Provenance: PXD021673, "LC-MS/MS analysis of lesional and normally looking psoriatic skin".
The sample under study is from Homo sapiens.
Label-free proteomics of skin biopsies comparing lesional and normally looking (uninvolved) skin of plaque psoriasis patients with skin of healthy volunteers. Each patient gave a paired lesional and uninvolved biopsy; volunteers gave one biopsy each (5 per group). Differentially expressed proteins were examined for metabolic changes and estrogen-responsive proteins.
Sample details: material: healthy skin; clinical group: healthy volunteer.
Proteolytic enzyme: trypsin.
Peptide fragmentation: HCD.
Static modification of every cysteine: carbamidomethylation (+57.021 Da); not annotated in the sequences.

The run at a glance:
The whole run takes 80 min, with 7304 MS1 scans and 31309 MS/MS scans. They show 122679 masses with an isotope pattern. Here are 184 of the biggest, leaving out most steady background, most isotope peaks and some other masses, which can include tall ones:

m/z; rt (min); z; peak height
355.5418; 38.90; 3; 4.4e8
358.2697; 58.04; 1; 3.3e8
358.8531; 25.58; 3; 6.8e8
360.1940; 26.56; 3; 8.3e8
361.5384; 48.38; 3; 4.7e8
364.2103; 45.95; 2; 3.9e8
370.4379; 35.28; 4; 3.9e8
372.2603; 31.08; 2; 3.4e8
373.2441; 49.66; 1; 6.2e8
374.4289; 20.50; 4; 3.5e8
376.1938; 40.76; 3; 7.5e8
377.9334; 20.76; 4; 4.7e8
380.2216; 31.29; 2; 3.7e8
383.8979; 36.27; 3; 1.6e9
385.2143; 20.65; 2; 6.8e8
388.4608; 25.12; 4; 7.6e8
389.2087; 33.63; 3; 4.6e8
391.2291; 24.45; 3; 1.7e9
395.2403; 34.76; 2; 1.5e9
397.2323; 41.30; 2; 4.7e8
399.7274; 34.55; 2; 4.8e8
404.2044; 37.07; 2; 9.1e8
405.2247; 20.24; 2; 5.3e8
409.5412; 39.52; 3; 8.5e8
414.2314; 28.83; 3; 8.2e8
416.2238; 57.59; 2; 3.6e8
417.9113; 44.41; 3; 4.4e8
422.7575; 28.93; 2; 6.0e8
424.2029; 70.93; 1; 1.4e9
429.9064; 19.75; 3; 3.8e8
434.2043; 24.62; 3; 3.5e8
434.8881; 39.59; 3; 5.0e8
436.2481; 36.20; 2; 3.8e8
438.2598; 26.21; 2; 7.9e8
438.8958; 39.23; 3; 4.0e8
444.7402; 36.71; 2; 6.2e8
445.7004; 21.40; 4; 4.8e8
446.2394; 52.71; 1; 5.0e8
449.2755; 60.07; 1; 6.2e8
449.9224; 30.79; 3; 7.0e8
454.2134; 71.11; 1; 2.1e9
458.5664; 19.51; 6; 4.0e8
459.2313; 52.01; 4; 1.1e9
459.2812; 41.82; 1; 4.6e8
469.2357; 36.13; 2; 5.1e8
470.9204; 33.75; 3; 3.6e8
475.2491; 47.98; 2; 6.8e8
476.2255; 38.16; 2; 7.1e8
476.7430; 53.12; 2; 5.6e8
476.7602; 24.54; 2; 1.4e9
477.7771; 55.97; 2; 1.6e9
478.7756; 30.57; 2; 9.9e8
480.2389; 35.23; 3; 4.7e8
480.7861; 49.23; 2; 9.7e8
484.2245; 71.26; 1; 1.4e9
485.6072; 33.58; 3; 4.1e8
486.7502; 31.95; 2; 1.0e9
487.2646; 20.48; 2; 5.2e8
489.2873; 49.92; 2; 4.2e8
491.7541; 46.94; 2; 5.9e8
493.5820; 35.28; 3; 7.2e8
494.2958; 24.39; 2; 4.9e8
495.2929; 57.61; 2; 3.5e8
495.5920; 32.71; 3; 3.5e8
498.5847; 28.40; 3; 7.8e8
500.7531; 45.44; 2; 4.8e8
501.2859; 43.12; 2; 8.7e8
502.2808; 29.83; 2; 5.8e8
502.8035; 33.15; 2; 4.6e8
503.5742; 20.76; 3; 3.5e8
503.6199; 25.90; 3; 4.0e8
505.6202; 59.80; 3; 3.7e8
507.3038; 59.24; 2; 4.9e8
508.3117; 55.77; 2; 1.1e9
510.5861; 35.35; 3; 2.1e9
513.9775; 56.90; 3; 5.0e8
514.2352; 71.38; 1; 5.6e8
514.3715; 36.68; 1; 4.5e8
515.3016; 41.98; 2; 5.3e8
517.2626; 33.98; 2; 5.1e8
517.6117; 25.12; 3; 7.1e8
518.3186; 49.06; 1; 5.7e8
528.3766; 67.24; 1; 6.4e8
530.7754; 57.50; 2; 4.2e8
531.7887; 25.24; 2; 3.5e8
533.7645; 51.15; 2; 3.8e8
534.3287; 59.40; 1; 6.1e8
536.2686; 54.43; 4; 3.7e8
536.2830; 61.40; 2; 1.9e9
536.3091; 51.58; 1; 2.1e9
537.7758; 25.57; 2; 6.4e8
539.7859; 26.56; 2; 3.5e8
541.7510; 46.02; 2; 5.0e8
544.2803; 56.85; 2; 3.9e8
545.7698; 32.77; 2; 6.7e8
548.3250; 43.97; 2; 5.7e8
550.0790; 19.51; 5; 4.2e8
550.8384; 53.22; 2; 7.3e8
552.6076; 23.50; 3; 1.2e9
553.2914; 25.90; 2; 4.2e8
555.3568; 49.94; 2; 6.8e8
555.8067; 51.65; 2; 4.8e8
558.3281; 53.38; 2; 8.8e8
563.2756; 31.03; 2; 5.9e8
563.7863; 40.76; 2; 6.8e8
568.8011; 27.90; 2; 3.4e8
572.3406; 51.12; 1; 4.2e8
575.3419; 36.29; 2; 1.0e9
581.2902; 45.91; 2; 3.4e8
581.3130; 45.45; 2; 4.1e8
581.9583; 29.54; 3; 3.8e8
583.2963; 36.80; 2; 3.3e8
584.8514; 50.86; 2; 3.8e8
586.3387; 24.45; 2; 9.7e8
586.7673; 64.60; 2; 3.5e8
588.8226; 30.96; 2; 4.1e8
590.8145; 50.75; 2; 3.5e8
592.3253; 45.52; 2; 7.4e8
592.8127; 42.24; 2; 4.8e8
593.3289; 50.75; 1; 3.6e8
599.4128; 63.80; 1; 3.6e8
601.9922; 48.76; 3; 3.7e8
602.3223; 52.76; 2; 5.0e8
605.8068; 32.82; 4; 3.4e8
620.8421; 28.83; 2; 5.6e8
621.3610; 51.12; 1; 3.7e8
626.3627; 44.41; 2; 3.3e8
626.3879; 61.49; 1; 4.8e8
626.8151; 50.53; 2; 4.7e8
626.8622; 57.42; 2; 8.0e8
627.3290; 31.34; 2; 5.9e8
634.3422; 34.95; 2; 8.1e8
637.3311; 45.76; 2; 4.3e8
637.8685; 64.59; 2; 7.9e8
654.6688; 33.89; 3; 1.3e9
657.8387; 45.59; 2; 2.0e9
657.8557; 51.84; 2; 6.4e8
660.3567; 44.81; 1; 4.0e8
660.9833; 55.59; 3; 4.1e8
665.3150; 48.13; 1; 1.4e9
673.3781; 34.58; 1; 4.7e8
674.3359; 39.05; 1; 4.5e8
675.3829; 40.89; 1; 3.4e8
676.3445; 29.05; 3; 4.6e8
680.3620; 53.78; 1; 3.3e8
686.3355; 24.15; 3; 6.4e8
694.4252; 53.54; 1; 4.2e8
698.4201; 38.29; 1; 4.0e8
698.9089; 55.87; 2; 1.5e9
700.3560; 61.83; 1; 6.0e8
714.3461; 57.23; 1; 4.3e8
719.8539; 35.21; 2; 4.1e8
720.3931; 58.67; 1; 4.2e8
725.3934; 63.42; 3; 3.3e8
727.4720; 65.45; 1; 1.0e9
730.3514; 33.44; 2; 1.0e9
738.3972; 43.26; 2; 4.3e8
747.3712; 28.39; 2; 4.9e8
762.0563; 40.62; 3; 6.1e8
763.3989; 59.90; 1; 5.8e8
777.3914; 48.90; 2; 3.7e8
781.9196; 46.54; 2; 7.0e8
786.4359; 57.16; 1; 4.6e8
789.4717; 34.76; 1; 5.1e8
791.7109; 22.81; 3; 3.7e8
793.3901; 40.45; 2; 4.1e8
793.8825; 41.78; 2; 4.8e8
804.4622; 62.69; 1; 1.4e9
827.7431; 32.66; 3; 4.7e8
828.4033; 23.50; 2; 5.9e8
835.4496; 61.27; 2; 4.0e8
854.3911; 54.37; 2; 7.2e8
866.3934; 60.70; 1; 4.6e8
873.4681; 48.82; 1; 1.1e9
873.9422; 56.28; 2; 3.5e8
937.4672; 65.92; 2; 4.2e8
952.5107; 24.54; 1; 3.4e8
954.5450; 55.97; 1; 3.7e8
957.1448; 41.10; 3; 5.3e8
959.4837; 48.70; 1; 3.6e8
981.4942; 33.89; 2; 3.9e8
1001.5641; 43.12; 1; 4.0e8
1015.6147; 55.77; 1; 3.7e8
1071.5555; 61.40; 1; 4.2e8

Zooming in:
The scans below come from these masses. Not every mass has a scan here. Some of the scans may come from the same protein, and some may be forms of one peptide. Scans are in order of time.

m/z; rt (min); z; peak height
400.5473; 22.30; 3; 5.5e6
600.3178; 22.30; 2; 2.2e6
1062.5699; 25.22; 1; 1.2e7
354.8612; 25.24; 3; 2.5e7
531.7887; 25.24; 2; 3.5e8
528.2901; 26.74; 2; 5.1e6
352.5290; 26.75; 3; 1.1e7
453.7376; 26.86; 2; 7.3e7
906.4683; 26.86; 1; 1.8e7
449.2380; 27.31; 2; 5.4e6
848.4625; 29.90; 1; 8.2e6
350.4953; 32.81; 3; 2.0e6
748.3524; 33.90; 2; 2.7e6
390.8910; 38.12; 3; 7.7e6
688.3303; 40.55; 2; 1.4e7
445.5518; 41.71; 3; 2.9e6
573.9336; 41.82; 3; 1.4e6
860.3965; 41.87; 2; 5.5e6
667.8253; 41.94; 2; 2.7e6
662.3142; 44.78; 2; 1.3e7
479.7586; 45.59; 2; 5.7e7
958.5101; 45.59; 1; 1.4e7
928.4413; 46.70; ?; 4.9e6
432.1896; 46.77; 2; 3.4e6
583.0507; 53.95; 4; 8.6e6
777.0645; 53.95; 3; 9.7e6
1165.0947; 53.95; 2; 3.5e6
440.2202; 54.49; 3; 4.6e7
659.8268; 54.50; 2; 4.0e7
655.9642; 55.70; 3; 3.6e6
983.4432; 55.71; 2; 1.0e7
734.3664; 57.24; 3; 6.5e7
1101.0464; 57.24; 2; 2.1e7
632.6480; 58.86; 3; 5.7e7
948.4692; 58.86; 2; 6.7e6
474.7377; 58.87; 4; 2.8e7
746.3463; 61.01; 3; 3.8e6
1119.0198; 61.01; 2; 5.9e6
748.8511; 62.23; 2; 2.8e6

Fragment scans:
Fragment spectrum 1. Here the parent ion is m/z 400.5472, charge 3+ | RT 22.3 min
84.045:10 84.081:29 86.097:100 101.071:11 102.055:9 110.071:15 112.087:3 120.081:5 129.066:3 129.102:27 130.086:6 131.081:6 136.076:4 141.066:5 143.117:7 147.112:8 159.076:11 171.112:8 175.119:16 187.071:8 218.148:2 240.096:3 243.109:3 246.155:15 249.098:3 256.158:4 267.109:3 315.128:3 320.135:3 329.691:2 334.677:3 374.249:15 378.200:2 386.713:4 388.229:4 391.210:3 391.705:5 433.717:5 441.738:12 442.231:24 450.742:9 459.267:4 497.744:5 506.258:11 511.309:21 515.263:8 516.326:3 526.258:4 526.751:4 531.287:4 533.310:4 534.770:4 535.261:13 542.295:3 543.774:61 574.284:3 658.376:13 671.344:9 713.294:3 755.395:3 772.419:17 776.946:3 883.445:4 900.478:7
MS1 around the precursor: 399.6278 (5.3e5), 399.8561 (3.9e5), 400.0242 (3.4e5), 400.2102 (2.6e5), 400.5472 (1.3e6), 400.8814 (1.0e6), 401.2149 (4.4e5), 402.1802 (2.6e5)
Assignments: 175.119 [y1], 246.155 [y2], 374.249 [y3], 511.309 [y4], 256.158 [y4++], 658.376 [y5], 329.691 [y5++], 772.419 [y6], 386.713 [y6++], 900.478 [y7], 450.742 [y7++], 515.263 [y8++], 543.774 [y9++], 171.112 [b2], 755.395 [y6-NH3], 378.200 [y6-NH3++], 883.445 [y7-NH3], 442.231 [y7-NH3++], 506.258 [y8-H2O++], 534.770 [y9-H2O++], 535.261 [y9-NH3++], 143.117 [a2], 159.076 [int GE-CO], 187.071 [int GE], 243.109 [int QN], 315.128 [int GEQ], 84.045 [imm. E-H2O], 84.081 [imm. K-NH3], 86.097 [imm. L/I], 101.071 [imm. Q], 102.055 [imm. E], 110.071 [imm. H], 112.087 [imm. R-NH3], 120.081 [imm. F]
Sequences that fit:
* LGEQNFHKAR (99%)
Protein: Collagen alpha-2(VI) chain (COL6A2, P12110)

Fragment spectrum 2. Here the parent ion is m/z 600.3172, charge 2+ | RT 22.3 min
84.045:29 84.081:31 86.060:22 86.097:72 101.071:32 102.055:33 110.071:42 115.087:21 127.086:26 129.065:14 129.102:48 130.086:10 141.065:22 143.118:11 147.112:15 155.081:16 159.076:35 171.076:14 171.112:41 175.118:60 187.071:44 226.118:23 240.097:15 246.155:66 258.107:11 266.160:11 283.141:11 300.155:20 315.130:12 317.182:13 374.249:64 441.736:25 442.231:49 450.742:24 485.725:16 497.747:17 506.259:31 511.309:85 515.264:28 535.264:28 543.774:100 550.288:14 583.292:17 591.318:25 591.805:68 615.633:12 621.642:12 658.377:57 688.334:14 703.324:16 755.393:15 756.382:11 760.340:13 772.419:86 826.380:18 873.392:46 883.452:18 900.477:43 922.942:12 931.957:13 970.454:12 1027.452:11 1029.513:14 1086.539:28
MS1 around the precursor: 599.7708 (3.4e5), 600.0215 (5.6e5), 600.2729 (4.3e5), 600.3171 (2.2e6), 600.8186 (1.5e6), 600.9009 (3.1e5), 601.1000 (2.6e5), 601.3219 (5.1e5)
The same neutral mass as scan 1, at another charge and at about the same time. The peaks in common include that scan's y3, y4, y5, y6, y7, y7++, y8++ and y9++.
Assignments: 175.118 [y1], 246.155 [y2], 374.249 [y3], 511.309 [y4], 658.377 [y5], 772.419 [y6], 900.477 [y7], 450.742 [y7++], 1029.513 [y8], 515.264 [y8++], 1086.539 [y9], 543.774 [y9++], 171.112 [b2], 300.155 [b3], 826.380 [b7], 755.393 [y6-NH3], 883.452 [y7-NH3], 442.231 [y7-NH3++], 506.259 [y8-H2O++], 535.264 [y9-NH3++], 143.118 [a2], 591.805 [prec-NH3++], 159.076 [int GE-CO], 187.071 [int GE], 240.097 [int EQ-H2O], 258.107 [int EQ], 266.160 [int HK], 315.130 [int GEQ], 84.045 [imm. E-H2O], 84.081 [imm. K-NH3], 86.097 [imm. L/I], 101.071 [imm. Q], 102.055 [imm. E], 110.071 [imm. H]
Sequences that fit:
* LGEQNFHKAR (99%)
Protein: Collagen alpha-2(VI) chain (COL6A2, P12110)

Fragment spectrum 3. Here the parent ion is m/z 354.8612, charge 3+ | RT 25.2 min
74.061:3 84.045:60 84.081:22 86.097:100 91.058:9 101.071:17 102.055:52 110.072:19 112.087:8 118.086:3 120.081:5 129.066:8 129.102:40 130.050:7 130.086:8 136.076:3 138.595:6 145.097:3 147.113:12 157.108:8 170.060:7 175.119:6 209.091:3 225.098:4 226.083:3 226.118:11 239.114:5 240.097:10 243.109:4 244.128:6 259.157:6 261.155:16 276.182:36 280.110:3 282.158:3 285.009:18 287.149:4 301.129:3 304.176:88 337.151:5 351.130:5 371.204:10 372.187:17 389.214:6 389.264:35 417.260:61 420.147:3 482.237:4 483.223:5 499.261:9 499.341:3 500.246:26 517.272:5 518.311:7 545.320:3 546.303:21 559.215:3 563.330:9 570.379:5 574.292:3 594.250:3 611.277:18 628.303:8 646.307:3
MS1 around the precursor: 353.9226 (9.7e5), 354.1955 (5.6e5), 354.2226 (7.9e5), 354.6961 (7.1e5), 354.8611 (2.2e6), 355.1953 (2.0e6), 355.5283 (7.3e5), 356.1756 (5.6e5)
Assignments: 147.113 [y1], 74.061 [y1++], 261.155 [y2], 389.214 [y3], 517.272 [y4], 304.176 [b2], 417.260 [b3], 546.303 [b4], 129.102 [y1-H2O], 130.086 [y1-NH3], 244.128 [y2-NH3], 371.204 [y3-H2O], 372.187 [y3-NH3], 499.261 [y4-H2O], 500.246 [y4-NH3], 628.303 [y5-H2O], 287.149 [b2-NH3], 276.182 [a2], 389.264 [a3], 518.311 [a4], 243.109 [int QN], 84.045 [imm. E-H2O], 84.081 [imm. K-NH3], 86.097 [imm. L/I], 101.071 [imm. Q], 102.055 [imm. E], 112.087 [imm. R-NH3], 120.081 [imm. F]
Sequences that fit:
* RFLEQQNK (99%)
Protein: Vimentin (VIM, P08670) (or a close relative)

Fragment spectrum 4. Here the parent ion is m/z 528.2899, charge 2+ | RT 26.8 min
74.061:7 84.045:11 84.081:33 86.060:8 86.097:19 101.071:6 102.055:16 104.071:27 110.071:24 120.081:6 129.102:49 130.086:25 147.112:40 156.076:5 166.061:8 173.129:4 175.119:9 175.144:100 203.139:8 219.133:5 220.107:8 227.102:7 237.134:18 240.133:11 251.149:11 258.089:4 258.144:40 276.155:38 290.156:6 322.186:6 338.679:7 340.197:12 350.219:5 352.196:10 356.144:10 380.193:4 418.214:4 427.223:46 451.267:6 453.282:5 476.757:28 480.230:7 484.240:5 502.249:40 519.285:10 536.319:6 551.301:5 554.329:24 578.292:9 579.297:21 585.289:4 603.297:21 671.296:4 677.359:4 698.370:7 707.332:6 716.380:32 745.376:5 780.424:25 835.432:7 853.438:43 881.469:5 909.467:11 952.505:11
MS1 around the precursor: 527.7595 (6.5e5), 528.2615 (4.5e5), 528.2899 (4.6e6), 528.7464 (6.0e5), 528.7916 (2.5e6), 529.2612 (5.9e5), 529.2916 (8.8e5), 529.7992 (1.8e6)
Assignments: 147.112 [y1], 276.155 [y2], 502.249 [y4], 603.297 [y5], 453.282 [b4], 554.329 [b5], 780.424 [b7], 909.467 [b8], 129.102 [y1-H2O], 130.086 [y1-NH3], 258.144 [y2-H2O], 484.240 [y4-H2O], 585.289 [y5-H2O], 536.319 [b5-H2O], 881.469 [a8], 519.285 [prec-H2O++], 340.197 [int PKN], 356.144 [int PEE], 74.061 [imm. T], 84.045 [imm. E-H2O], 84.081 [imm. K-NH3], 86.097 [imm. L/I], 102.055 [imm. E]
Sequences that fit:
* LPKNTPEEK (95%)
Protein: Formimidoyltransferase-cyclodeaminase (FTCD, O95954)

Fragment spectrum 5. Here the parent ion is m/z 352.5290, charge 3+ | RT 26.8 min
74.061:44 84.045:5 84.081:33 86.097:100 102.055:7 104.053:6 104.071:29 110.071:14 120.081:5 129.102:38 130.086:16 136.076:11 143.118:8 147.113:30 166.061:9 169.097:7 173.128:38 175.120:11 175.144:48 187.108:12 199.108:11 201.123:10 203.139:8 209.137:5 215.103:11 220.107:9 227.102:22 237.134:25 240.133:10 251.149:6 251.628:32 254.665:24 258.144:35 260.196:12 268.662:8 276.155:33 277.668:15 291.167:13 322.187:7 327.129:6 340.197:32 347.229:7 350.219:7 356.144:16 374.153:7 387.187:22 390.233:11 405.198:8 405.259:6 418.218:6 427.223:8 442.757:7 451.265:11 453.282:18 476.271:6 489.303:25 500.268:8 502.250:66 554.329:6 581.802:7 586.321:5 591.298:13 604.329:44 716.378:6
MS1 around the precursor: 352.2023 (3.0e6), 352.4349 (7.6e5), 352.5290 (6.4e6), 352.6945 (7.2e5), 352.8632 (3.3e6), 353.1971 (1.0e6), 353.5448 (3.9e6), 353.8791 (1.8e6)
The same neutral mass as scan 4, in a different charge state and at about the same time. The peaks in common include that scan's b4, b5, y1, y2 and y4.
Assignments: 147.113 [y1], 74.061 [y1++], 276.155 [y2], 405.198 [y3], 502.250 [y4], 251.628 [y4++], 453.282 [b4], 554.329 [b5], 277.668 [b5++], 129.102 [y1-H2O], 130.086 [y1-NH3], 258.144 [y2-H2O], 387.187 [y3-H2O], 268.662 [b5-H2O++], 340.197 [int PKN], 356.144 [int PEE], 84.045 [imm. E-H2O], 84.081 [imm. K-NH3], 86.097 [imm. L/I], 102.055 [imm. E]
Sequences that fit:
* LPKNTPEEK (99%)
Protein: Formimidoyltransferase-cyclodeaminase (FTCD, O95954)

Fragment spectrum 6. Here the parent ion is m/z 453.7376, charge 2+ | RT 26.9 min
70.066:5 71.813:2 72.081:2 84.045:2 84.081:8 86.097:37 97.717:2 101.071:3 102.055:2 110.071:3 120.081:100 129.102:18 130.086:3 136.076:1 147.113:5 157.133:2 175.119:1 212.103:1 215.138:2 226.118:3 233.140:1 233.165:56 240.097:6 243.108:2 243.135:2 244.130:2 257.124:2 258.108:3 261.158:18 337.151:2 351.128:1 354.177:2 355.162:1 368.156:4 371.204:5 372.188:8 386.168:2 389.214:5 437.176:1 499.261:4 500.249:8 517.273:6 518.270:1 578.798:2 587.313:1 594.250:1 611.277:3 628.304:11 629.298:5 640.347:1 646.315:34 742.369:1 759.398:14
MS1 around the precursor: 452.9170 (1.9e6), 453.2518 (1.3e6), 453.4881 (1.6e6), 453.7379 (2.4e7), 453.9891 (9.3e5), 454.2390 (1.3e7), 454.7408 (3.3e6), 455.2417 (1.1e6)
Against scan 3, this peptide measures about 156.10 Da lighter. Recurring here: scan 3's y1, y3 and y4. Moved by the same mass: scan 3's b3 to 261.158 (b2 here).
Assignments: 147.113 [y1], 389.214 [y3], 517.273 [y4], 759.398 [y6], 261.158 [b2], 646.315 [b5], 129.102 [y1-H2O], 130.086 [y1-NH3], 244.130 [y2-NH3], 371.204 [y3-H2O], 499.261 [y4-H2O], 742.369 [y6-NH3], 372.188 [b3-H2O], 500.249 [b4-H2O], 628.304 [b5-H2O], 629.298 [b5-NH3], 233.165 [a2], 215.138 [int LE-CO], 240.097 [int EQ-H2O], 243.108 [int QN], 243.135 [int LE], 257.124 [int QQ], 258.108 [int EQ], 368.156 [int EQQ-H2O], 386.168 [int EQQ], 84.045 [imm. E-H2O], 84.081 [imm. K-NH3], 86.097 [imm. L/I], 101.071 [imm. Q], 102.055 [imm. E], 120.081 [imm. F]
Sequences that fit:
* FLEQQNK (98%)
Protein: Vimentin (VIM, P08670) (or a close relative)

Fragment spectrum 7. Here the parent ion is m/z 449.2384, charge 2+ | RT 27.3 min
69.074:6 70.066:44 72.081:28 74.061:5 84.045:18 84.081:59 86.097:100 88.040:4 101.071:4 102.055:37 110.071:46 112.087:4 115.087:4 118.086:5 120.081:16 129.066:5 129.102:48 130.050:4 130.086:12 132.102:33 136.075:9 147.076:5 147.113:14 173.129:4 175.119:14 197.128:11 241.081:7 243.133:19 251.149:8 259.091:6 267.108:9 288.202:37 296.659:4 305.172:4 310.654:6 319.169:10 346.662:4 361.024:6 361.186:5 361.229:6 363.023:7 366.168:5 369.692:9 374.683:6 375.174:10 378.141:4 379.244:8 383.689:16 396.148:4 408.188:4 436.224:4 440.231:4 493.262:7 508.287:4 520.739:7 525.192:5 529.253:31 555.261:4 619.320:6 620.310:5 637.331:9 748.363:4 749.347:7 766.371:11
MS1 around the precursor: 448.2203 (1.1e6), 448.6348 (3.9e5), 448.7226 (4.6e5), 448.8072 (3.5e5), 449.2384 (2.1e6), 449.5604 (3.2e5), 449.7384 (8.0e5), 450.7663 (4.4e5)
Assignments: 132.102 [y1], 379.244 [b3], 508.287 [b4], 637.331 [b5], 319.169 [b5++], 766.371 [b6], 383.689 [b6++], 243.133 [y2-H2O], 619.320 [b5-H2O], 310.654 [b5-NH3++], 748.363 [b6-H2O], 749.347 [b6-NH3], 374.683 [b6-H2O++], 375.174 [b6-NH3++], 440.231 [prec-H2O++], 378.141 [int HEE-H2O], 396.148 [int HEE], 525.192 [int HEEE], 84.045 [imm. E-H2O], 84.081 [imm. K-NH3], 86.097 [imm. L/I], 102.055 [imm. E], 110.071 [imm. H]
Sequences that fit:
* KLHEEEI (65%)
* KLHEEEL (20%)
Mass alone cannot separate the I and L versions.
Protein: Vimentin (VIM, P08670) (or a close relative)

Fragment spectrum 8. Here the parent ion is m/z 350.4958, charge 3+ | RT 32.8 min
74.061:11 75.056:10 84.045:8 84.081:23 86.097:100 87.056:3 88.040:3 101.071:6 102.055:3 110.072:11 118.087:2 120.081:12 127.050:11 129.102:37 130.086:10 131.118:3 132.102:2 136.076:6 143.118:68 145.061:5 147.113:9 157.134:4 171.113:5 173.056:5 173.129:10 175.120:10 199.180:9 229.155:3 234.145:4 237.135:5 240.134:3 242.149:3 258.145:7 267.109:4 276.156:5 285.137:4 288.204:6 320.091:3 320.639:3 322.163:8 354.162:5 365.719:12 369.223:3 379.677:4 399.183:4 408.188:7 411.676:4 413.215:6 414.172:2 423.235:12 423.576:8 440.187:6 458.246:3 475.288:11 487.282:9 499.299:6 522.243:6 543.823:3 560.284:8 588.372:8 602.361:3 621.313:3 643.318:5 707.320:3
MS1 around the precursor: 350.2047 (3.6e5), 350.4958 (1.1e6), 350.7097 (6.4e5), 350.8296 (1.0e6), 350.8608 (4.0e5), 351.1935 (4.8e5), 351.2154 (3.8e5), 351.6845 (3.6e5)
Assignments: 147.113 [y1], 74.061 [y1++], 276.156 [y2], 413.215 [y3], 560.284 [y4], 707.320 [y5], 354.162 [y5++], 411.676 [y6++], 440.187 [y7++], 171.113 [b2], 129.102 [y1-H2O], 130.086 [y1-NH3], 258.145 [y2-H2O], 643.318 [y5-CH4SO], 322.163 [y5-CH4SO++], 379.677 [y6-CH4SO++], 408.188 [y7-CH4SO++], 143.118 [a2], 145.061 [int GD-CO], 173.056 [int GD], 267.109 [int HE], 285.137 [int FH], 320.091 [int GDM(+15.99)], 84.045 [imm. E-H2O], 84.081 [imm. K-NH3], 86.097 [imm. L/I], 88.040 [imm. D], 102.055 [imm. E], 110.072 [imm. H], 120.081 [imm. F]
Sequences that fit:
* GIGDM(+15.99)FHEK (99%)
Protein: Collagen alpha-2(VI) chain (COL6A2, P12110)

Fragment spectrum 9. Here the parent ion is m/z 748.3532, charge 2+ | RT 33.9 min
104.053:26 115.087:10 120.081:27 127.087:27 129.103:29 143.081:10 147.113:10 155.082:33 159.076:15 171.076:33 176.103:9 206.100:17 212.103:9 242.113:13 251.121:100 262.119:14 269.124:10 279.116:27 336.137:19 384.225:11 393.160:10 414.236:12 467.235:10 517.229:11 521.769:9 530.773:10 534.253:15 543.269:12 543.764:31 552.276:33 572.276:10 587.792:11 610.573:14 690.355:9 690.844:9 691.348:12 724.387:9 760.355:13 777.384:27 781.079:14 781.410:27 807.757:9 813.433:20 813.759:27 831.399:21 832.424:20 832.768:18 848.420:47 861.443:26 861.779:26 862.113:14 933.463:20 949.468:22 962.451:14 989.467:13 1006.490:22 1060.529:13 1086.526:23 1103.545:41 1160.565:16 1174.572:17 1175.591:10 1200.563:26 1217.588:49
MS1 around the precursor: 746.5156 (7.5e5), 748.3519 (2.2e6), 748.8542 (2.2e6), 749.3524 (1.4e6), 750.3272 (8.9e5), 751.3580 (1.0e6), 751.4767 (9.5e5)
Assignments: 176.103 [y1], 534.253 [y5], 690.355 [y6], 777.384 [y7], 848.420 [y8], 949.468 [y9], 1006.490 [y10], 1103.545 [y11], 552.276 [y11++], 1160.565 [y12], 1217.588 [y13], 279.116 [b2], 336.137 [b3], 393.160 [b4], 962.451 [b10], 159.076 [y1-NH3], 517.229 [y5-NH3], 760.355 [y7-NH3], 831.399 [y8-NH3], 989.467 [y10-NH3], 1086.526 [y11-NH3], 543.269 [y11-H2O++], 543.764 [y11-NH3++], 572.276 [y12-NH3++], 1200.563 [y13-NH3], 251.121 [a2], 127.087 [int GP-CO], 155.082 [int GP], 212.103 [int GGP], 262.119 [int FGG], 269.124 [int GGPG], 104.053 [imm. M], 120.081 [imm. F]
Sequences that fit:
* MFGGPGTASRPSSSR(+0.98) (90%)
Protein: Vimentin (VIM, P08670)

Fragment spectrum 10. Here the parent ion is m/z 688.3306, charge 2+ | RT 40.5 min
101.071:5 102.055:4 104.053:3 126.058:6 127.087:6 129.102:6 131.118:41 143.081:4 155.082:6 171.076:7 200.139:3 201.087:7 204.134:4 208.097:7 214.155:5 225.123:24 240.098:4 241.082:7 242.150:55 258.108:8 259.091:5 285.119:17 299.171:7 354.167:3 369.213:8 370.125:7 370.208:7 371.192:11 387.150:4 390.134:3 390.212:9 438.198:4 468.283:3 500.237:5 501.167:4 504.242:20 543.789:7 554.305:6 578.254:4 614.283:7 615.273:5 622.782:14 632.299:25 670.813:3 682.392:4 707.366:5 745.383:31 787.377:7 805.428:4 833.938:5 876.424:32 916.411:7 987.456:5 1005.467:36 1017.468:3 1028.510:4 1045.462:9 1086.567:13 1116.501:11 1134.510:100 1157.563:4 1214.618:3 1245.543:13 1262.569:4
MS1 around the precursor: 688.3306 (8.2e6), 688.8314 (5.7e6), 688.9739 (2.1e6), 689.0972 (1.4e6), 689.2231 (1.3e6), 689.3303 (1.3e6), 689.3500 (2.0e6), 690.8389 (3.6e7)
Assignments: 504.242 [y4], 632.299 [y5], 745.383 [y6], 876.424 [y7], 1005.467 [y8], 1134.510 [y9], 1262.569 [y10], 242.150 [b2], 371.192 [b3], 500.237 [b4], 1028.510 [b8], 1157.563 [b9], 201.087 [y2-H2O], 614.283 [y5-H2O], 615.273 [y5-NH3], 987.456 [y8-H2O], 1116.501 [y9-H2O], 1245.543 [y10-NH3], 622.782 [y10-H2O++], 225.123 [b2-NH3], 354.167 [b3-NH3], 214.155 [a2], 240.098 [int QE-H2O], 241.082 [int EE-H2O], 258.108 [int QE], 259.091 [int EE], 387.150 [int QEE], 390.134 [int EEM], 101.071 [imm. Q], 102.055 [imm. E], 104.053 [imm. M]
Sequences that fit:
* LQEEMLQREEA (99%)
Protein: Vimentin (VIM, P08670)

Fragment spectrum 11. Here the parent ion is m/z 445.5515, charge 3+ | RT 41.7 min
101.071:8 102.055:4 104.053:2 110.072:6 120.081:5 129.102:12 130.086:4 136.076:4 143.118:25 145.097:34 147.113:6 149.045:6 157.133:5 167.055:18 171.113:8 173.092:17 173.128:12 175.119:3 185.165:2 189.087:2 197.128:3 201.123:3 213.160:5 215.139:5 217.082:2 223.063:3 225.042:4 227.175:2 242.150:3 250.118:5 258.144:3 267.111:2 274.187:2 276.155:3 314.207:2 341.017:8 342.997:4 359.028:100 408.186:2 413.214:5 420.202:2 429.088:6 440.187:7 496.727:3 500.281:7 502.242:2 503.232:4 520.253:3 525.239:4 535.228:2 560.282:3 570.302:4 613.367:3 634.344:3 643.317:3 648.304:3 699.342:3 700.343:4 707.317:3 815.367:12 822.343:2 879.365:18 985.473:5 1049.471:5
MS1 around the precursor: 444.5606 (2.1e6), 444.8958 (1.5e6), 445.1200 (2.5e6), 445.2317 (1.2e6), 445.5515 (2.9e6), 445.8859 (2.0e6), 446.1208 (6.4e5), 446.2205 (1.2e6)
Relative to scan 8, this peptide measures about 285.17 Da heavier. The peaks in common include that scan's y1, y2, y3, y4, y5 and y7++.
Assignments: 147.113 [y1], 276.155 [y2], 413.214 [y3], 560.282 [y4], 707.317 [y5], 822.343 [y6], 879.365 [y7], 440.187 [y7++], 496.727 [y8++], 1049.471 [y9], 525.239 [y9++], 173.092 [b2], 129.102 [y1-H2O], 130.086 [y1-NH3], 258.144 [y2-H2O], 643.317 [y5-CH4SO], 815.367 [y7-CH4SO], 408.186 [y7-CH4SO++], 985.473 [y9-CH4SO], 145.097 [a2], 242.150 [int AIG], 102.055 [imm. E], 104.053 [imm. M], 110.072 [imm. H], 120.081 [imm. F]
Sequences that fit:
* TAIGIGDM(+15.99)FHEK (99%)
Protein: Collagen alpha-2(VI) chain (COL6A2, P12110)

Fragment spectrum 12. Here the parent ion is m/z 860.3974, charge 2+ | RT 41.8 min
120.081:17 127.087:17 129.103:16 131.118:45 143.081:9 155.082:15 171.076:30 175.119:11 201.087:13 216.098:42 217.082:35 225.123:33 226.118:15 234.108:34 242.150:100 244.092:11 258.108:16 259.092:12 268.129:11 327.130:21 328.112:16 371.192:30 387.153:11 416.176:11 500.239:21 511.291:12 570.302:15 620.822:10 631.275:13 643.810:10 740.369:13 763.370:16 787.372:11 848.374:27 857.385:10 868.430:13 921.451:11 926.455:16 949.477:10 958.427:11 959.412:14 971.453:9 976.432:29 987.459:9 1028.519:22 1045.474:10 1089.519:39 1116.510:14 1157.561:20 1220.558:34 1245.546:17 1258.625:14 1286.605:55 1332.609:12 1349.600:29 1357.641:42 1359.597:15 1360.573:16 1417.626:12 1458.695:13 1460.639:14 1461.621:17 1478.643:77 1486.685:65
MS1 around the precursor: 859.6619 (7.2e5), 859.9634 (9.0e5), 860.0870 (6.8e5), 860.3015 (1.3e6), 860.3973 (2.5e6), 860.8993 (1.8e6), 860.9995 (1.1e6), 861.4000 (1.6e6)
Compared with scan 10, this peptide measures about 344.13 Da heavier. The peaks in common include that scan's b2, b3, b4, b8 and b9. Shifted by that mass: scan 10's y4 to 848.374 (y7 here), y5 to 976.432 (y8 here), y6 to 1089.519 (y9 here), y7 to 1220.558 (y10 here), y8 to 1349.600 (y11 here).
Assignments: 234.108 [y2], 848.374 [y7], 976.432 [y8], 1089.519 [y9], 1220.558 [y10], 1349.600 [y11], 1478.643 [y12], 242.150 [b2], 371.192 [b3], 500.239 [b4], 631.275 [b5], 1028.519 [b8], 1157.561 [b9], 1286.605 [b10], 643.810 [b10++], 1357.641 [b11], 1486.685 [b12], 216.098 [y2-H2O], 217.082 [y2-NH3], 416.176 [y4-H2O], 958.427 [y8-H2O], 959.412 [y8-NH3], 1460.639 [y12-H2O], 1461.621 [y12-NH3], 225.123 [b2-NH3], 1458.695 [a12], 201.087 [int EA], 244.092 [int EN], 258.108 [int QE], 259.092 [int EE], 387.153 [int QEE]
Sequences that fit:
* LQEEMLQREEAENT (99%)
Protein: Vimentin (VIM, P08670)

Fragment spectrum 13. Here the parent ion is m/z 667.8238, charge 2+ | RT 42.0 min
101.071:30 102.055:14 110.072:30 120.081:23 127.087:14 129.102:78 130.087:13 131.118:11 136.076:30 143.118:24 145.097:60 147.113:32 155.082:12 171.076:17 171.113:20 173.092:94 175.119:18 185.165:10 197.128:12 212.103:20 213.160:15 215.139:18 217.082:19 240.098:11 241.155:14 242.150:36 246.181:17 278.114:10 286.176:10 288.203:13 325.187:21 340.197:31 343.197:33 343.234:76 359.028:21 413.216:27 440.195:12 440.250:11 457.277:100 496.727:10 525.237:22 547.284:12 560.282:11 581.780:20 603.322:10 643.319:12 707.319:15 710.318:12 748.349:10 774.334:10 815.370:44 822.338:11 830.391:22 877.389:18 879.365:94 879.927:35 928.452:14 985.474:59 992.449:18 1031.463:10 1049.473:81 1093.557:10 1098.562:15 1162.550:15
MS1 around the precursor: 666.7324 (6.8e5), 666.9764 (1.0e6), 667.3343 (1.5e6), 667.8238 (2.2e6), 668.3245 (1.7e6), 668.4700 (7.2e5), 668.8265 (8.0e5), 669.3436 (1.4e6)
The same neutral mass as scan 11, at another charge and at about the same time. Recurring here: scan 11's y3, y4, y5, y6, y7, y8++, y9 and y9++.
Assignments: 147.113 [y1], 413.216 [y3], 560.282 [y4], 707.319 [y5], 822.338 [y6], 879.365 [y7], 992.449 [y8], 496.727 [y8++], 1049.473 [y9], 525.237 [y9++], 1162.550 [y10], 581.780 [y10++], 173.092 [b2], 286.176 [b3], 343.197 [b4], 129.102 [y1-H2O], 130.087 [y1-NH3], 643.319 [y5-CH4SO], 815.370 [y7-CH4SO], 928.452 [y8-CH4SO], 985.474 [y9-CH4SO], 1031.463 [y9-H2O], 1098.562 [y10-CH4SO], 155.082 [b2-H2O], 325.187 [b4-H2O], 145.097 [a2], 143.118 [int IG-CO], 171.113 [int IG], 242.150 [int AIG], 102.055 [imm. E], 110.072 [imm. H], 120.081 [imm. F]
Sequences that fit:
* TAIGIGDM(+15.99)FHEK (99%)
Protein: Collagen alpha-2(VI) chain (COL6A2, P12110)

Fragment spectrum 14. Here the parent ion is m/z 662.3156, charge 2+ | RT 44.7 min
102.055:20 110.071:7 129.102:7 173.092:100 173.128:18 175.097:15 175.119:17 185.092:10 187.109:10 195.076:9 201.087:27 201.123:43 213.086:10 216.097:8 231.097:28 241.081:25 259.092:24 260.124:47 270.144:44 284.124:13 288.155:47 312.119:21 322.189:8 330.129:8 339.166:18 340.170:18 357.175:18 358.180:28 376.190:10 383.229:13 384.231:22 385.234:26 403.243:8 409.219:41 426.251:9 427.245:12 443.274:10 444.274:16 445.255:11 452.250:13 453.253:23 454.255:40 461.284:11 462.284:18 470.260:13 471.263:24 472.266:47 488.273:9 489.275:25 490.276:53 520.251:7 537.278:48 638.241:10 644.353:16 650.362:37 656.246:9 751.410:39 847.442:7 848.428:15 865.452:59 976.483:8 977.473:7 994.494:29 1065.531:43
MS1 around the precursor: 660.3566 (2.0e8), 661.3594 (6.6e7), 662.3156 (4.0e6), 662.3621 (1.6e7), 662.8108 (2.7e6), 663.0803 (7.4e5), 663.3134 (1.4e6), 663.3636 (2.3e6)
Assignments: 175.119 [y1], 322.189 [y2], 409.219 [y3], 537.278 [y4], 650.362 [y5], 751.410 [y6], 865.452 [y7], 994.494 [y8], 1065.531 [y9], 259.092 [b2], 330.129 [b3], 520.251 [y4-NH3], 847.442 [y7-H2O], 848.428 [y7-NH3], 976.483 [y8-H2O], 977.473 [y8-NH3], 241.081 [b2-H2O], 312.119 [b3-H2O], 656.246 [b6-H2O], 102.055 [a1], 231.097 [a2]
Sequences that fit:
* EEAENTLQSFR (99%)
Protein: Vimentin (VIM, P08670)

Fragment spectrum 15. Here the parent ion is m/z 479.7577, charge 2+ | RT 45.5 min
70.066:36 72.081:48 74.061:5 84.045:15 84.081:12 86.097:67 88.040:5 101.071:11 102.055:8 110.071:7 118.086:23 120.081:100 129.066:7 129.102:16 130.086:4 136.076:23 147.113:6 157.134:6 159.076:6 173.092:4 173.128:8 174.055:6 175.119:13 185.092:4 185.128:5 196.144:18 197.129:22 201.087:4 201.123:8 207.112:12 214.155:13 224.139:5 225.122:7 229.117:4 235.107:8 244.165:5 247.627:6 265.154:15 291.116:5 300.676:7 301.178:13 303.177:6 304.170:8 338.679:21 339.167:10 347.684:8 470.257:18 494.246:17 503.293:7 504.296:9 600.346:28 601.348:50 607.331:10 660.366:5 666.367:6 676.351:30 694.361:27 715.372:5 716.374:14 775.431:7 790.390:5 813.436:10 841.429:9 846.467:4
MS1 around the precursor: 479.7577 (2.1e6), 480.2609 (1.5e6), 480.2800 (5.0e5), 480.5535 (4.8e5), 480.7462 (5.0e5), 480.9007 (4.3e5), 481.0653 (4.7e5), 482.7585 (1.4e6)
Assignments: 118.086 [y1], 265.154 [y2], 494.246 [b4], 247.627 [b4++], 607.331 [b5], 304.170 [b5++], 694.361 [b6], 347.684 [b6++], 841.429 [b7], 676.351 [b6-H2O], 338.679 [b6-H2O++], 666.367 [a6], 813.436 [a7], 173.092 [int AE-CO], 173.128 [int LS-CO], 201.087 [int AE], 201.123 [int LS], 207.112 [int SF-CO], 235.107 [int SF], 72.081 [imm. V], 84.045 [imm. E-H2O], 86.097 [imm. L/I], 102.055 [imm. E], 110.071 [imm. H], 120.081 [imm. F]
Sequences that fit:
* RHAELSFV (90%)
Protein: Collagen alpha-2(VI) chain (COL6A2, P12110)

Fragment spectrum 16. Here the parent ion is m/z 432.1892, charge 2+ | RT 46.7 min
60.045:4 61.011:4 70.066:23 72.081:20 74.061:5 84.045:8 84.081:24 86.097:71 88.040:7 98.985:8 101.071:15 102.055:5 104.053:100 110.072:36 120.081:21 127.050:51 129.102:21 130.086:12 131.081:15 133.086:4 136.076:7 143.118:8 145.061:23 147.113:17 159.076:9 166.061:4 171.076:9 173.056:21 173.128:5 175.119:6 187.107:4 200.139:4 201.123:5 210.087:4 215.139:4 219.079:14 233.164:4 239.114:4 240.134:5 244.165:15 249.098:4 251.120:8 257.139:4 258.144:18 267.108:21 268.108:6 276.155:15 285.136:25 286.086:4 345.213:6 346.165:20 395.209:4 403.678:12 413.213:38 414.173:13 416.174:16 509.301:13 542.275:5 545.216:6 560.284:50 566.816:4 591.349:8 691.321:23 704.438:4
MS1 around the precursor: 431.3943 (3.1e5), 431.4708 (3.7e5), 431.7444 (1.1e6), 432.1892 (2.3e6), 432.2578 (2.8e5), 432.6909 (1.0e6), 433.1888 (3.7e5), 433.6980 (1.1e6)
Against scan 8, this peptide measures about 186.10 Da lighter. The peaks in common include that scan's y1, y2, y3 and y4.
Assignments: 147.113 [y1], 276.155 [y2], 413.213 [y3], 560.284 [y4], 691.321 [y5], 346.165 [y5++], 403.678 [y6++], 173.056 [b2], 129.102 [y1-H2O], 130.086 [y1-NH3], 258.144 [y2-H2O], 542.275 [y4-H2O], 286.086 [b3-H2O], 145.061 [a2], 239.114 [int HE-CO], 249.098 [int HE-H2O], 257.139 [int FH-CO], 267.108 [int HE], 285.136 [int FH], 414.173 [int FHE], 416.174 [int MFH], 545.216 [int MFHE], 84.045 [imm. E-H2O], 84.081 [imm. K-NH3], 88.040 [imm. D], 102.055 [imm. E], 104.053 [imm. M], 110.072 [imm. H], 120.081 [imm. F]
Sequences that fit:
* GDMFHEK (99%)
Protein: Collagen alpha-2(VI) chain (COL6A2, P12110)

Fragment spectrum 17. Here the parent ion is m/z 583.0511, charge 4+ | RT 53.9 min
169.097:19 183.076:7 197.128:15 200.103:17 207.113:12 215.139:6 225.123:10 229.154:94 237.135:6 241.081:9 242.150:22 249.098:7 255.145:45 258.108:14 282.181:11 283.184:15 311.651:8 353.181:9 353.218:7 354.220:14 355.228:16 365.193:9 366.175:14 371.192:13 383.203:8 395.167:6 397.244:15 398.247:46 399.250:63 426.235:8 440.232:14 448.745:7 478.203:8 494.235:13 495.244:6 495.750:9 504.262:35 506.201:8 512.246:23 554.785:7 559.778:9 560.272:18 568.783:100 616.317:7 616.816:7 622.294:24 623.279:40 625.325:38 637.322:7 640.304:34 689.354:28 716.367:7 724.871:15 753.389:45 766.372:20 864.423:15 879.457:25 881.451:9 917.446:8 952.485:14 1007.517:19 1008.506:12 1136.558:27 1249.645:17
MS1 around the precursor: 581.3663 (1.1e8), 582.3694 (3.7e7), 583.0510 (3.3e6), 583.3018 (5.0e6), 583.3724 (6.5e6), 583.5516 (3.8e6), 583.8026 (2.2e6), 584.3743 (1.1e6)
Assignments: 255.145 [y2], 383.203 [y3], 512.246 [y4], 640.304 [y5], 753.389 [y6], 881.451 [y7], 952.485 [y8], 766.372 [b6], 879.457 [b7], 440.232 [b7++], 1007.517 [b8], 504.262 [b8++], 1136.558 [b9], 568.783 [b9++], 1249.645 [b10], 625.325 [b10++], 689.354 [b11++], 724.871 [b12++], 237.135 [y2-H2O], 365.193 [y3-H2O], 366.175 [y3-NH3], 494.235 [y4-H2O], 622.294 [y5-H2O], 623.279 [y5-NH3], 311.651 [y5-H2O++], 864.423 [y7-NH3], 495.750 [b8-NH3++], 559.778 [b9-H2O++], 560.272 [b9-NH3++], 616.317 [b10-H2O++], 616.816 [b10-NH3++], 200.103 [int QA], 242.150 [int IQ], 258.108 [int QE], 353.181 [int EIQ-H2O], 371.192 [int EIQ], 395.167 [int EQH]
Sequences that fit:
* KLHEEEIQELQAQIQEQHV (99%)
Protein: Vimentin (VIM, P08670)

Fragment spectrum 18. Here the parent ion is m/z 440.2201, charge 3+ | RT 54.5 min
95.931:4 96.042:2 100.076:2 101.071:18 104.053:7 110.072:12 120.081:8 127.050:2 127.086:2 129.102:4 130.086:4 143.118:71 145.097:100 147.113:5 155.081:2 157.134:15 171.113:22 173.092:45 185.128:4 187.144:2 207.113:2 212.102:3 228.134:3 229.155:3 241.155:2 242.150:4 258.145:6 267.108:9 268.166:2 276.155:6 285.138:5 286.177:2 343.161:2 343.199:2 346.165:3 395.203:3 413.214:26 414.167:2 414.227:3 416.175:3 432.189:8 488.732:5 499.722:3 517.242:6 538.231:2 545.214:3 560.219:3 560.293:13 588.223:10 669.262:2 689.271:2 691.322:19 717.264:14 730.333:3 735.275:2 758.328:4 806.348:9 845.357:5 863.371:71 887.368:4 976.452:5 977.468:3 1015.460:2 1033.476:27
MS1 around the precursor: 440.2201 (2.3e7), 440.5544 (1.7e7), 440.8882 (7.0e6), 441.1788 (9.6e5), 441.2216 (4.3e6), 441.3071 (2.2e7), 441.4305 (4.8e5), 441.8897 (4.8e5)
Relative to scan 11, the neutral mass is about 15.99 Da lighter. Shared peaks include that scan's b2, y1, y2 and y3. Moved by the same mass, divided by the ion's charge: scan 11's y5 to 691.322, y6 to 806.348, y7 to 863.371, y7++ to 432.189, y8++ to 488.732.
Assignments: 147.113 [y1], 276.155 [y2], 413.214 [y3], 207.113 [y3++], 691.322 [y5], 346.165 [y5++], 806.348 [y6], 863.371 [y7], 432.189 [y7++], 976.452 [y8], 488.732 [y8++], 1033.476 [y9], 517.242 [y9++], 173.092 [b2], 286.177 [b3], 343.199 [b4], 129.102 [y1-H2O], 130.086 [y1-NH3], 258.145 [y2-H2O], 395.203 [y3-H2O], 845.357 [y7-H2O], 1015.460 [y9-H2O], 155.081 [b2-H2O], 268.166 [b3-H2O], 145.097 [a2], 143.118 [int IG-CO], 157.134 [int AI-CO], 171.113 [int IG], 185.128 [int AI], 228.134 [int GIG], 242.150 [int AIG], 267.108 [int HE], 343.161 [int GIGD], 416.175 [int MFH], 545.214 [int MFHE], 104.053 [imm. M], 110.072 [imm. H], 120.081 [imm. F]
Sequences that fit:
* TAIGIGDMFHEK (99%)
Protein: Collagen alpha-2(VI) chain (COL6A2, P12110)

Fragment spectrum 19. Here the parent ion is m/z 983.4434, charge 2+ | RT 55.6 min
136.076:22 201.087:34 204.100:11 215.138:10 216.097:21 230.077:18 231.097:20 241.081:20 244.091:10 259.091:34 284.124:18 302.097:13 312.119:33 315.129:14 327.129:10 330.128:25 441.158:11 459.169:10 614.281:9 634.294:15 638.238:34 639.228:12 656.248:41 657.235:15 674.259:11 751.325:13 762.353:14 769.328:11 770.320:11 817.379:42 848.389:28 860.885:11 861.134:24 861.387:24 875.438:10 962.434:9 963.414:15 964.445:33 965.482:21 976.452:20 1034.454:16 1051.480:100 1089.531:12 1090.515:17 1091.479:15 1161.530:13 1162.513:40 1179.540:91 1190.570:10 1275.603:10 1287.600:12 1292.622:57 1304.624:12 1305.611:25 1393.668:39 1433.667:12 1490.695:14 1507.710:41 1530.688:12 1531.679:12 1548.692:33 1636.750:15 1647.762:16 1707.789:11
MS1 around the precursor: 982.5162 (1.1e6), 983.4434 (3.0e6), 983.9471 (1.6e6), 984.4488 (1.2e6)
Relative to scan 14, this peptide measures about 642.26 Da heavier. Shared peaks include that scan's b2 and b3. Shifted by that mass: that scan's y1 to 817.379 (y7 here), y2 to 964.445 (y8 here), y3 to 1051.480 (y9 here), y4 to 1179.540 (y10 here), y5 to 1292.622 (y11 here).
Assignments: 204.100 [y2], 817.379 [y7], 964.445 [y8], 1051.480 [y9], 1179.540 [y10], 1292.622 [y11], 1393.668 [y12], 1507.710 [y13], 1636.750 [y14], 1707.789 [y15], 259.091 [b2], 330.128 [b3], 459.169 [b4], 674.259 [b6], 1305.611 [b11], 1433.667 [b12], 1548.692 [b13], 1647.762 [b14], 302.097 [y3-NH3], 1034.454 [y9-NH3], 1161.530 [y10-H2O], 1162.513 [y10-NH3], 1275.603 [y11-NH3], 1490.695 [y13-NH3], 241.081 [b2-H2O], 312.119 [b3-H2O], 441.158 [b4-H2O], 656.248 [b6-H2O], 657.235 [b6-NH3], 769.328 [b7-H2O], 770.320 [b7-NH3], 1287.600 [b11-H2O], 1530.688 [b13-H2O], 1531.679 [b13-NH3], 231.097 [a2], 201.087 [int EA], 215.138 [int TL], 216.097 [int NT], 230.077 [int DN], 244.091 [int EN], 315.129 [int AEN]
Sequences that fit:
* EEAENTLQSFRQDVDNA (99%)
Protein: Vimentin (VIM, P08670)

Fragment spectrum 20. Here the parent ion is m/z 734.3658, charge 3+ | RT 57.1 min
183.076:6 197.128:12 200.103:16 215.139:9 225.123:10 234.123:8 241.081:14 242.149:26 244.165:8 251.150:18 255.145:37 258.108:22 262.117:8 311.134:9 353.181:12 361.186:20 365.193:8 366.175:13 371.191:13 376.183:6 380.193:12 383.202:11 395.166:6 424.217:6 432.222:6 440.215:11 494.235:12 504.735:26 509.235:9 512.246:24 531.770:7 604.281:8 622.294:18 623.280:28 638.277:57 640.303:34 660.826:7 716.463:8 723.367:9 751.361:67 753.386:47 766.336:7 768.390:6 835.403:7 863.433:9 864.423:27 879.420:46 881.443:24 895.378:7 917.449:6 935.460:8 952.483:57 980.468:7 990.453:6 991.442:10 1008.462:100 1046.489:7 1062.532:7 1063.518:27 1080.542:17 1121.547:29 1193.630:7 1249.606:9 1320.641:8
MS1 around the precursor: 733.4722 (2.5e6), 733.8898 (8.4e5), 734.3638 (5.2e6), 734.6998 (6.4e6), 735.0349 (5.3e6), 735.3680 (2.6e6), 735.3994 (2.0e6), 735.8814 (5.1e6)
Compared with scan 17, the neutral mass is about 128.10 Da lighter. Shared peaks include that scan's y2, y3, y4, y5, y6, y7 and y8. Moved by the same mass, divided by the ion's charge: scan 17's b6 to 638.277 (b5 here), b7 to 751.361 (b6 here), b7++ to 376.183 (b6++ here), b8 to 879.420 (b7 here), b8++ to 440.215 (b7++ here).
Assignments: 255.145 [y2], 383.202 [y3], 512.246 [y4], 640.303 [y5], 753.386 [y6], 881.443 [y7], 952.483 [y8], 1080.542 [y9], 1193.630 [y10], 251.150 [b2], 380.193 [b3], 509.235 [b4], 638.277 [b5], 751.361 [b6], 376.183 [b6++], 879.420 [b7], 440.215 [b7++], 1008.462 [b8], 504.735 [b8++], 1121.547 [b9], 1249.606 [b10], 1320.641 [b11], 660.826 [b11++], 365.193 [y3-H2O], 366.175 [y3-NH3], 494.235 [y4-H2O], 622.294 [y5-H2O], 623.280 [y5-NH3], 863.433 [y7-H2O], 864.423 [y7-NH3], 432.222 [y7-H2O++], 935.460 [y8-NH3], 1062.532 [y9-H2O], 1063.518 [y9-NH3], 531.770 [y9-H2O++], 990.453 [b8-H2O], 991.442 [b8-NH3], 723.367 [a6], 980.468 [a8], 200.103 [int QA], 242.149 [int IQ], 258.108 [int QE], 353.181 [int EIQ-H2O], 371.191 [int EIQ], 395.166 [int EQH]
Sequences that fit:
* LHEEEIQELQAQIQEQHV (99%)
Protein: Vimentin (VIM, P08670)

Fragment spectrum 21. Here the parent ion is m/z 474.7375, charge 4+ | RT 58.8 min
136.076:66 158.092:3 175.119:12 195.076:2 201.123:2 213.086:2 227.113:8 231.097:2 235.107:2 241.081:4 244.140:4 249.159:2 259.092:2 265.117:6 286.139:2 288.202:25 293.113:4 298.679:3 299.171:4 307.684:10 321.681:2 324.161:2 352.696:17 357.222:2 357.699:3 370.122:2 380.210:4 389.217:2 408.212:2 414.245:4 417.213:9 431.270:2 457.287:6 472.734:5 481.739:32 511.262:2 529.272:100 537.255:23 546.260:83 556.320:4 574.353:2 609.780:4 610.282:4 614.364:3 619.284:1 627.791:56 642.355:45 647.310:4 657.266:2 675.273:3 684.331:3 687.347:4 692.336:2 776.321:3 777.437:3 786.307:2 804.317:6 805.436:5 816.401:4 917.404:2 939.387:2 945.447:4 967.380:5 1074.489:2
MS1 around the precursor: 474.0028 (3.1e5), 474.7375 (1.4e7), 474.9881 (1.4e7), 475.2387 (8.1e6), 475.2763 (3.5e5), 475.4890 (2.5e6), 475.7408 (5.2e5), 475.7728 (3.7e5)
Assignments: 175.119 [y1], 288.202 [y2], 352.696 [y5++], 417.213 [y6++], 481.739 [y7++], 546.260 [y8++], 627.791 [y9++], 684.331 [y10++], 244.140 [b2], 357.222 [b3], 414.245 [b4], 529.272 [b5], 642.355 [b6], 321.681 [b6++], 158.092 [y1-NH3], 556.320 [y4-NH3], 816.401 [y6-NH3], 408.212 [y6-H2O++], 945.447 [y7-NH3], 472.734 [y7-H2O++], 1074.489 [y8-NH3], 537.255 [y8-H2O++], 619.284 [y9-NH3++], 227.113 [b2-NH3], 511.262 [b5-H2O], 614.364 [a6], 231.097 [int EE-CO], 241.081 [int EE-H2O], 259.092 [int EE], 265.117 [int YE-CO], 286.139 [int LGD], 293.113 [int YE], 136.076 [imm. Y]
Sequences that fit:
* SRLGDLYEEEMRELR (99%)
Protein: Vimentin (VIM, P08670)

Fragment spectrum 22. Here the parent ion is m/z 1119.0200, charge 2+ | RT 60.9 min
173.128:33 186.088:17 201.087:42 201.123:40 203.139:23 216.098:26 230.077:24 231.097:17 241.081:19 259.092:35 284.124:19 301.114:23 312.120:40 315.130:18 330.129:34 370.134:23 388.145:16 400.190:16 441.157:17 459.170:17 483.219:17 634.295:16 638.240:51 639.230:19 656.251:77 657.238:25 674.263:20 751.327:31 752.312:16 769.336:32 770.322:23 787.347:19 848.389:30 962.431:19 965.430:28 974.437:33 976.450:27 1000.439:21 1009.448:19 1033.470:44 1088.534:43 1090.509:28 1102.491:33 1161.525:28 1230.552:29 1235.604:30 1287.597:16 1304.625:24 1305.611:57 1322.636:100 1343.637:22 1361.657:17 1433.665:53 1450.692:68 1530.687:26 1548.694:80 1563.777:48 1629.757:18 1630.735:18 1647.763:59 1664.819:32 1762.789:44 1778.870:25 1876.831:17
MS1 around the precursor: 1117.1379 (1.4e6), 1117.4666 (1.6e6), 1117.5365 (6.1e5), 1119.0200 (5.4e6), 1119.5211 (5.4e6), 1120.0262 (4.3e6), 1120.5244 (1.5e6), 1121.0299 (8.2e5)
Relative to scan 19, the neutral mass is about 271.15 Da heavier. Shared peaks include that scan's b2, b3, b4, b6, b11, b12, b13 and b14. Moved by the same mass: that scan's y7 to 1088.534 (y10 here), y8 to 1235.604 (y11 here), y9 to 1322.636 (y12 here), y10 to 1450.692 (y13 here), y11 to 1563.777 (y14 here).
Assignments: 203.139 [y2], 1088.534 [y10], 1235.604 [y11], 1322.636 [y12], 1450.692 [y13], 1563.777 [y14], 1664.819 [y15], 1778.870 [y16], 259.092 [b2], 330.129 [b3], 459.170 [b4], 674.263 [b6], 787.347 [b7], 1305.611 [b11], 1433.665 [b12], 1548.694 [b13], 1647.763 [b14], 1762.789 [b15], 1876.831 [b16], 974.437 [b17++], 1304.625 [y12-H2O], 241.081 [b2-H2O], 312.120 [b3-H2O], 656.251 [b6-H2O], 657.238 [b6-NH3], 769.336 [b7-H2O], 770.322 [b7-NH3], 1287.597 [b11-H2O], 1530.687 [b13-H2O], 1629.757 [b14-H2O], 1630.735 [b14-NH3], 965.430 [b17-H2O++], 1009.448 [b18-NH3++], 231.097 [a2], 173.128 [int SL-CO], 186.088 [int NA], 201.087 [int EA], 201.123 [int SL], 216.098 [int NT], 230.077 [int DN], 301.114 [int DNA], 315.130 [int AEN], 388.145 [int DNAS]
Sequences that fit:
* EEAENTLQSFRQDVDNASLA (99%)
Protein: Vimentin (VIM, P08670)

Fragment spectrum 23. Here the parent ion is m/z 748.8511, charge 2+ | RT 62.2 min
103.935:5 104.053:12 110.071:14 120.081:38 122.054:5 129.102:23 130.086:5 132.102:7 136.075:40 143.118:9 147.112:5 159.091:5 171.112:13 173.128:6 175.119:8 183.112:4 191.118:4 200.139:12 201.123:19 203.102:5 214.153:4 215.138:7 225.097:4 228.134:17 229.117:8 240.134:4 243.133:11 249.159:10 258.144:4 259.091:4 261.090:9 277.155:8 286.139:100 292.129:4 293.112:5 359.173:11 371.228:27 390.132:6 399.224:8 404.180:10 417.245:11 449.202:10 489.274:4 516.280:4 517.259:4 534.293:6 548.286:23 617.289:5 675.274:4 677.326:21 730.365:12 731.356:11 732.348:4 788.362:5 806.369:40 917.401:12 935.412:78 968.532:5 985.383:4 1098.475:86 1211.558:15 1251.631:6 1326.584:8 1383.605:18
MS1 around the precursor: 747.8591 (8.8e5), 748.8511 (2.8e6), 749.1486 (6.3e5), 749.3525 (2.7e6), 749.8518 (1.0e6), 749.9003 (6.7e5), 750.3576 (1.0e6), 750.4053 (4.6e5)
Assignments: 132.102 [y1], 417.245 [y3], 548.286 [y4], 677.326 [y5], 806.369 [y6], 935.412 [y7], 1098.475 [y8], 1211.558 [y9], 1326.584 [y10], 1383.605 [y11], 171.112 [b2], 286.139 [b3], 399.224 [b4], 243.133 [y2-H2O], 788.362 [y6-H2O], 917.401 [y7-H2O], 143.118 [a2], 258.144 [a3], 371.228 [a4], 201.123 [int DL-CO], 229.117 [int DL], 249.159 [int LY-CO], 259.091 [int EE], 261.090 [int EM], 277.155 [int LY], 293.112 [int YE], 390.132 [int EEM], 449.202 [int GDLY], 104.053 [imm. M], 136.075 [imm. Y]
Sequences that fit:
* LGDLYEEEMREL (99%)
Protein: Vimentin (VIM, P08670)

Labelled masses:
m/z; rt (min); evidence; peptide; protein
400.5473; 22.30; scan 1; LGEQNFHKAR; COL6A2
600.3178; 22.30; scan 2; LGEQNFHKAR; COL6A2
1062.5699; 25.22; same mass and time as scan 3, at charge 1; RFLEQQNK; VIM (or a close relative)
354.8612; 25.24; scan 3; RFLEQQNK; VIM (or a close relative)
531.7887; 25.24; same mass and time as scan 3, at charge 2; RFLEQQNK; VIM (or a close relative)
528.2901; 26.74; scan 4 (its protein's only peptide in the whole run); LPKNTPEEK; FTCD (rests on one peptide)
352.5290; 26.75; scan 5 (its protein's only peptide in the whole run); LPKNTPEEK; FTCD (rests on one peptide)
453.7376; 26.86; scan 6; FLEQQNK; VIM (or a close relative)
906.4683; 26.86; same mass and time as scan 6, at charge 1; FLEQQNK; VIM (or a close relative)
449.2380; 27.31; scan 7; KLHEEEI (I or L uncertain); VIM (or a close relative)
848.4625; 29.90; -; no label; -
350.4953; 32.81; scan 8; GIGDM(+15.99)FHEK; COL6A2
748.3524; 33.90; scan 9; MFGGPGTASRPSSSR(+0.98); VIM
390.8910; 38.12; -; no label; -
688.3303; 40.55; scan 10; LQEEMLQREEA; VIM
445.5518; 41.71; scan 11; TAIGIGDM(+15.99)FHEK; COL6A2
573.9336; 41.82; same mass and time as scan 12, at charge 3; LQEEMLQREEAENT; VIM
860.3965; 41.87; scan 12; LQEEMLQREEAENT; VIM
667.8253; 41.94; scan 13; TAIGIGDM(+15.99)FHEK; COL6A2
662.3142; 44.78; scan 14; EEAENTLQSFR; VIM
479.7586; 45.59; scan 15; RHAELSFV; COL6A2
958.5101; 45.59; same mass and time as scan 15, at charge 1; RHAELSFV; COL6A2
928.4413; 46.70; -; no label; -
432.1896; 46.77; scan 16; GDMFHEK; COL6A2
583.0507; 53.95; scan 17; KLHEEEIQELQAQIQEQHV; VIM
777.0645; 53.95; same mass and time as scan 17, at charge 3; KLHEEEIQELQAQIQEQHV; VIM
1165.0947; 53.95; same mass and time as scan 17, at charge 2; KLHEEEIQELQAQIQEQHV; VIM
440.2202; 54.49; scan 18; TAIGIGDMFHEK; COL6A2
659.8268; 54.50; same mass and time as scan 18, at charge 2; TAIGIGDMFHEK; COL6A2
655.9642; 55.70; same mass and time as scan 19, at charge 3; EEAENTLQSFRQDVDNA; VIM
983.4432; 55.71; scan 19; EEAENTLQSFRQDVDNA; VIM
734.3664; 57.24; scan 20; LHEEEIQELQAQIQEQHV; VIM
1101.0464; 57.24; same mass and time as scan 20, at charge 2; LHEEEIQELQAQIQEQHV; VIM
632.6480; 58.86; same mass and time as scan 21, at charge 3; SRLGDLYEEEMRELR; VIM
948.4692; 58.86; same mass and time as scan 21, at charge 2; SRLGDLYEEEMRELR; VIM
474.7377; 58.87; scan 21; SRLGDLYEEEMRELR; VIM
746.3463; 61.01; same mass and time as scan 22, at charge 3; EEAENTLQSFRQDVDNASLA; VIM
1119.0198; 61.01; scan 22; EEAENTLQSFRQDVDNASLA; VIM
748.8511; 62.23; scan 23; LGDLYEEEMREL; VIM

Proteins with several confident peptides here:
- Scans 1, 2, 8, 11, 13, 15, 16 and 18: 5 peptides of Collagen alpha-2(VI) chain (COL6A2, P12110). These scans cover residues 755-766, 844-853 and 938-945 of its 1019 residues.
- Scans 3, 6, 7, 9, 10, 12, 14, 17, 19, 20, 21, 22 and 23: 13 peptides of Vimentin (VIM, P08670). These scans cover residues 14-28, 122-129, 144-158, 189-216 and 236-254 of its 466 residues. 3 of the peptides could also come from a close relative.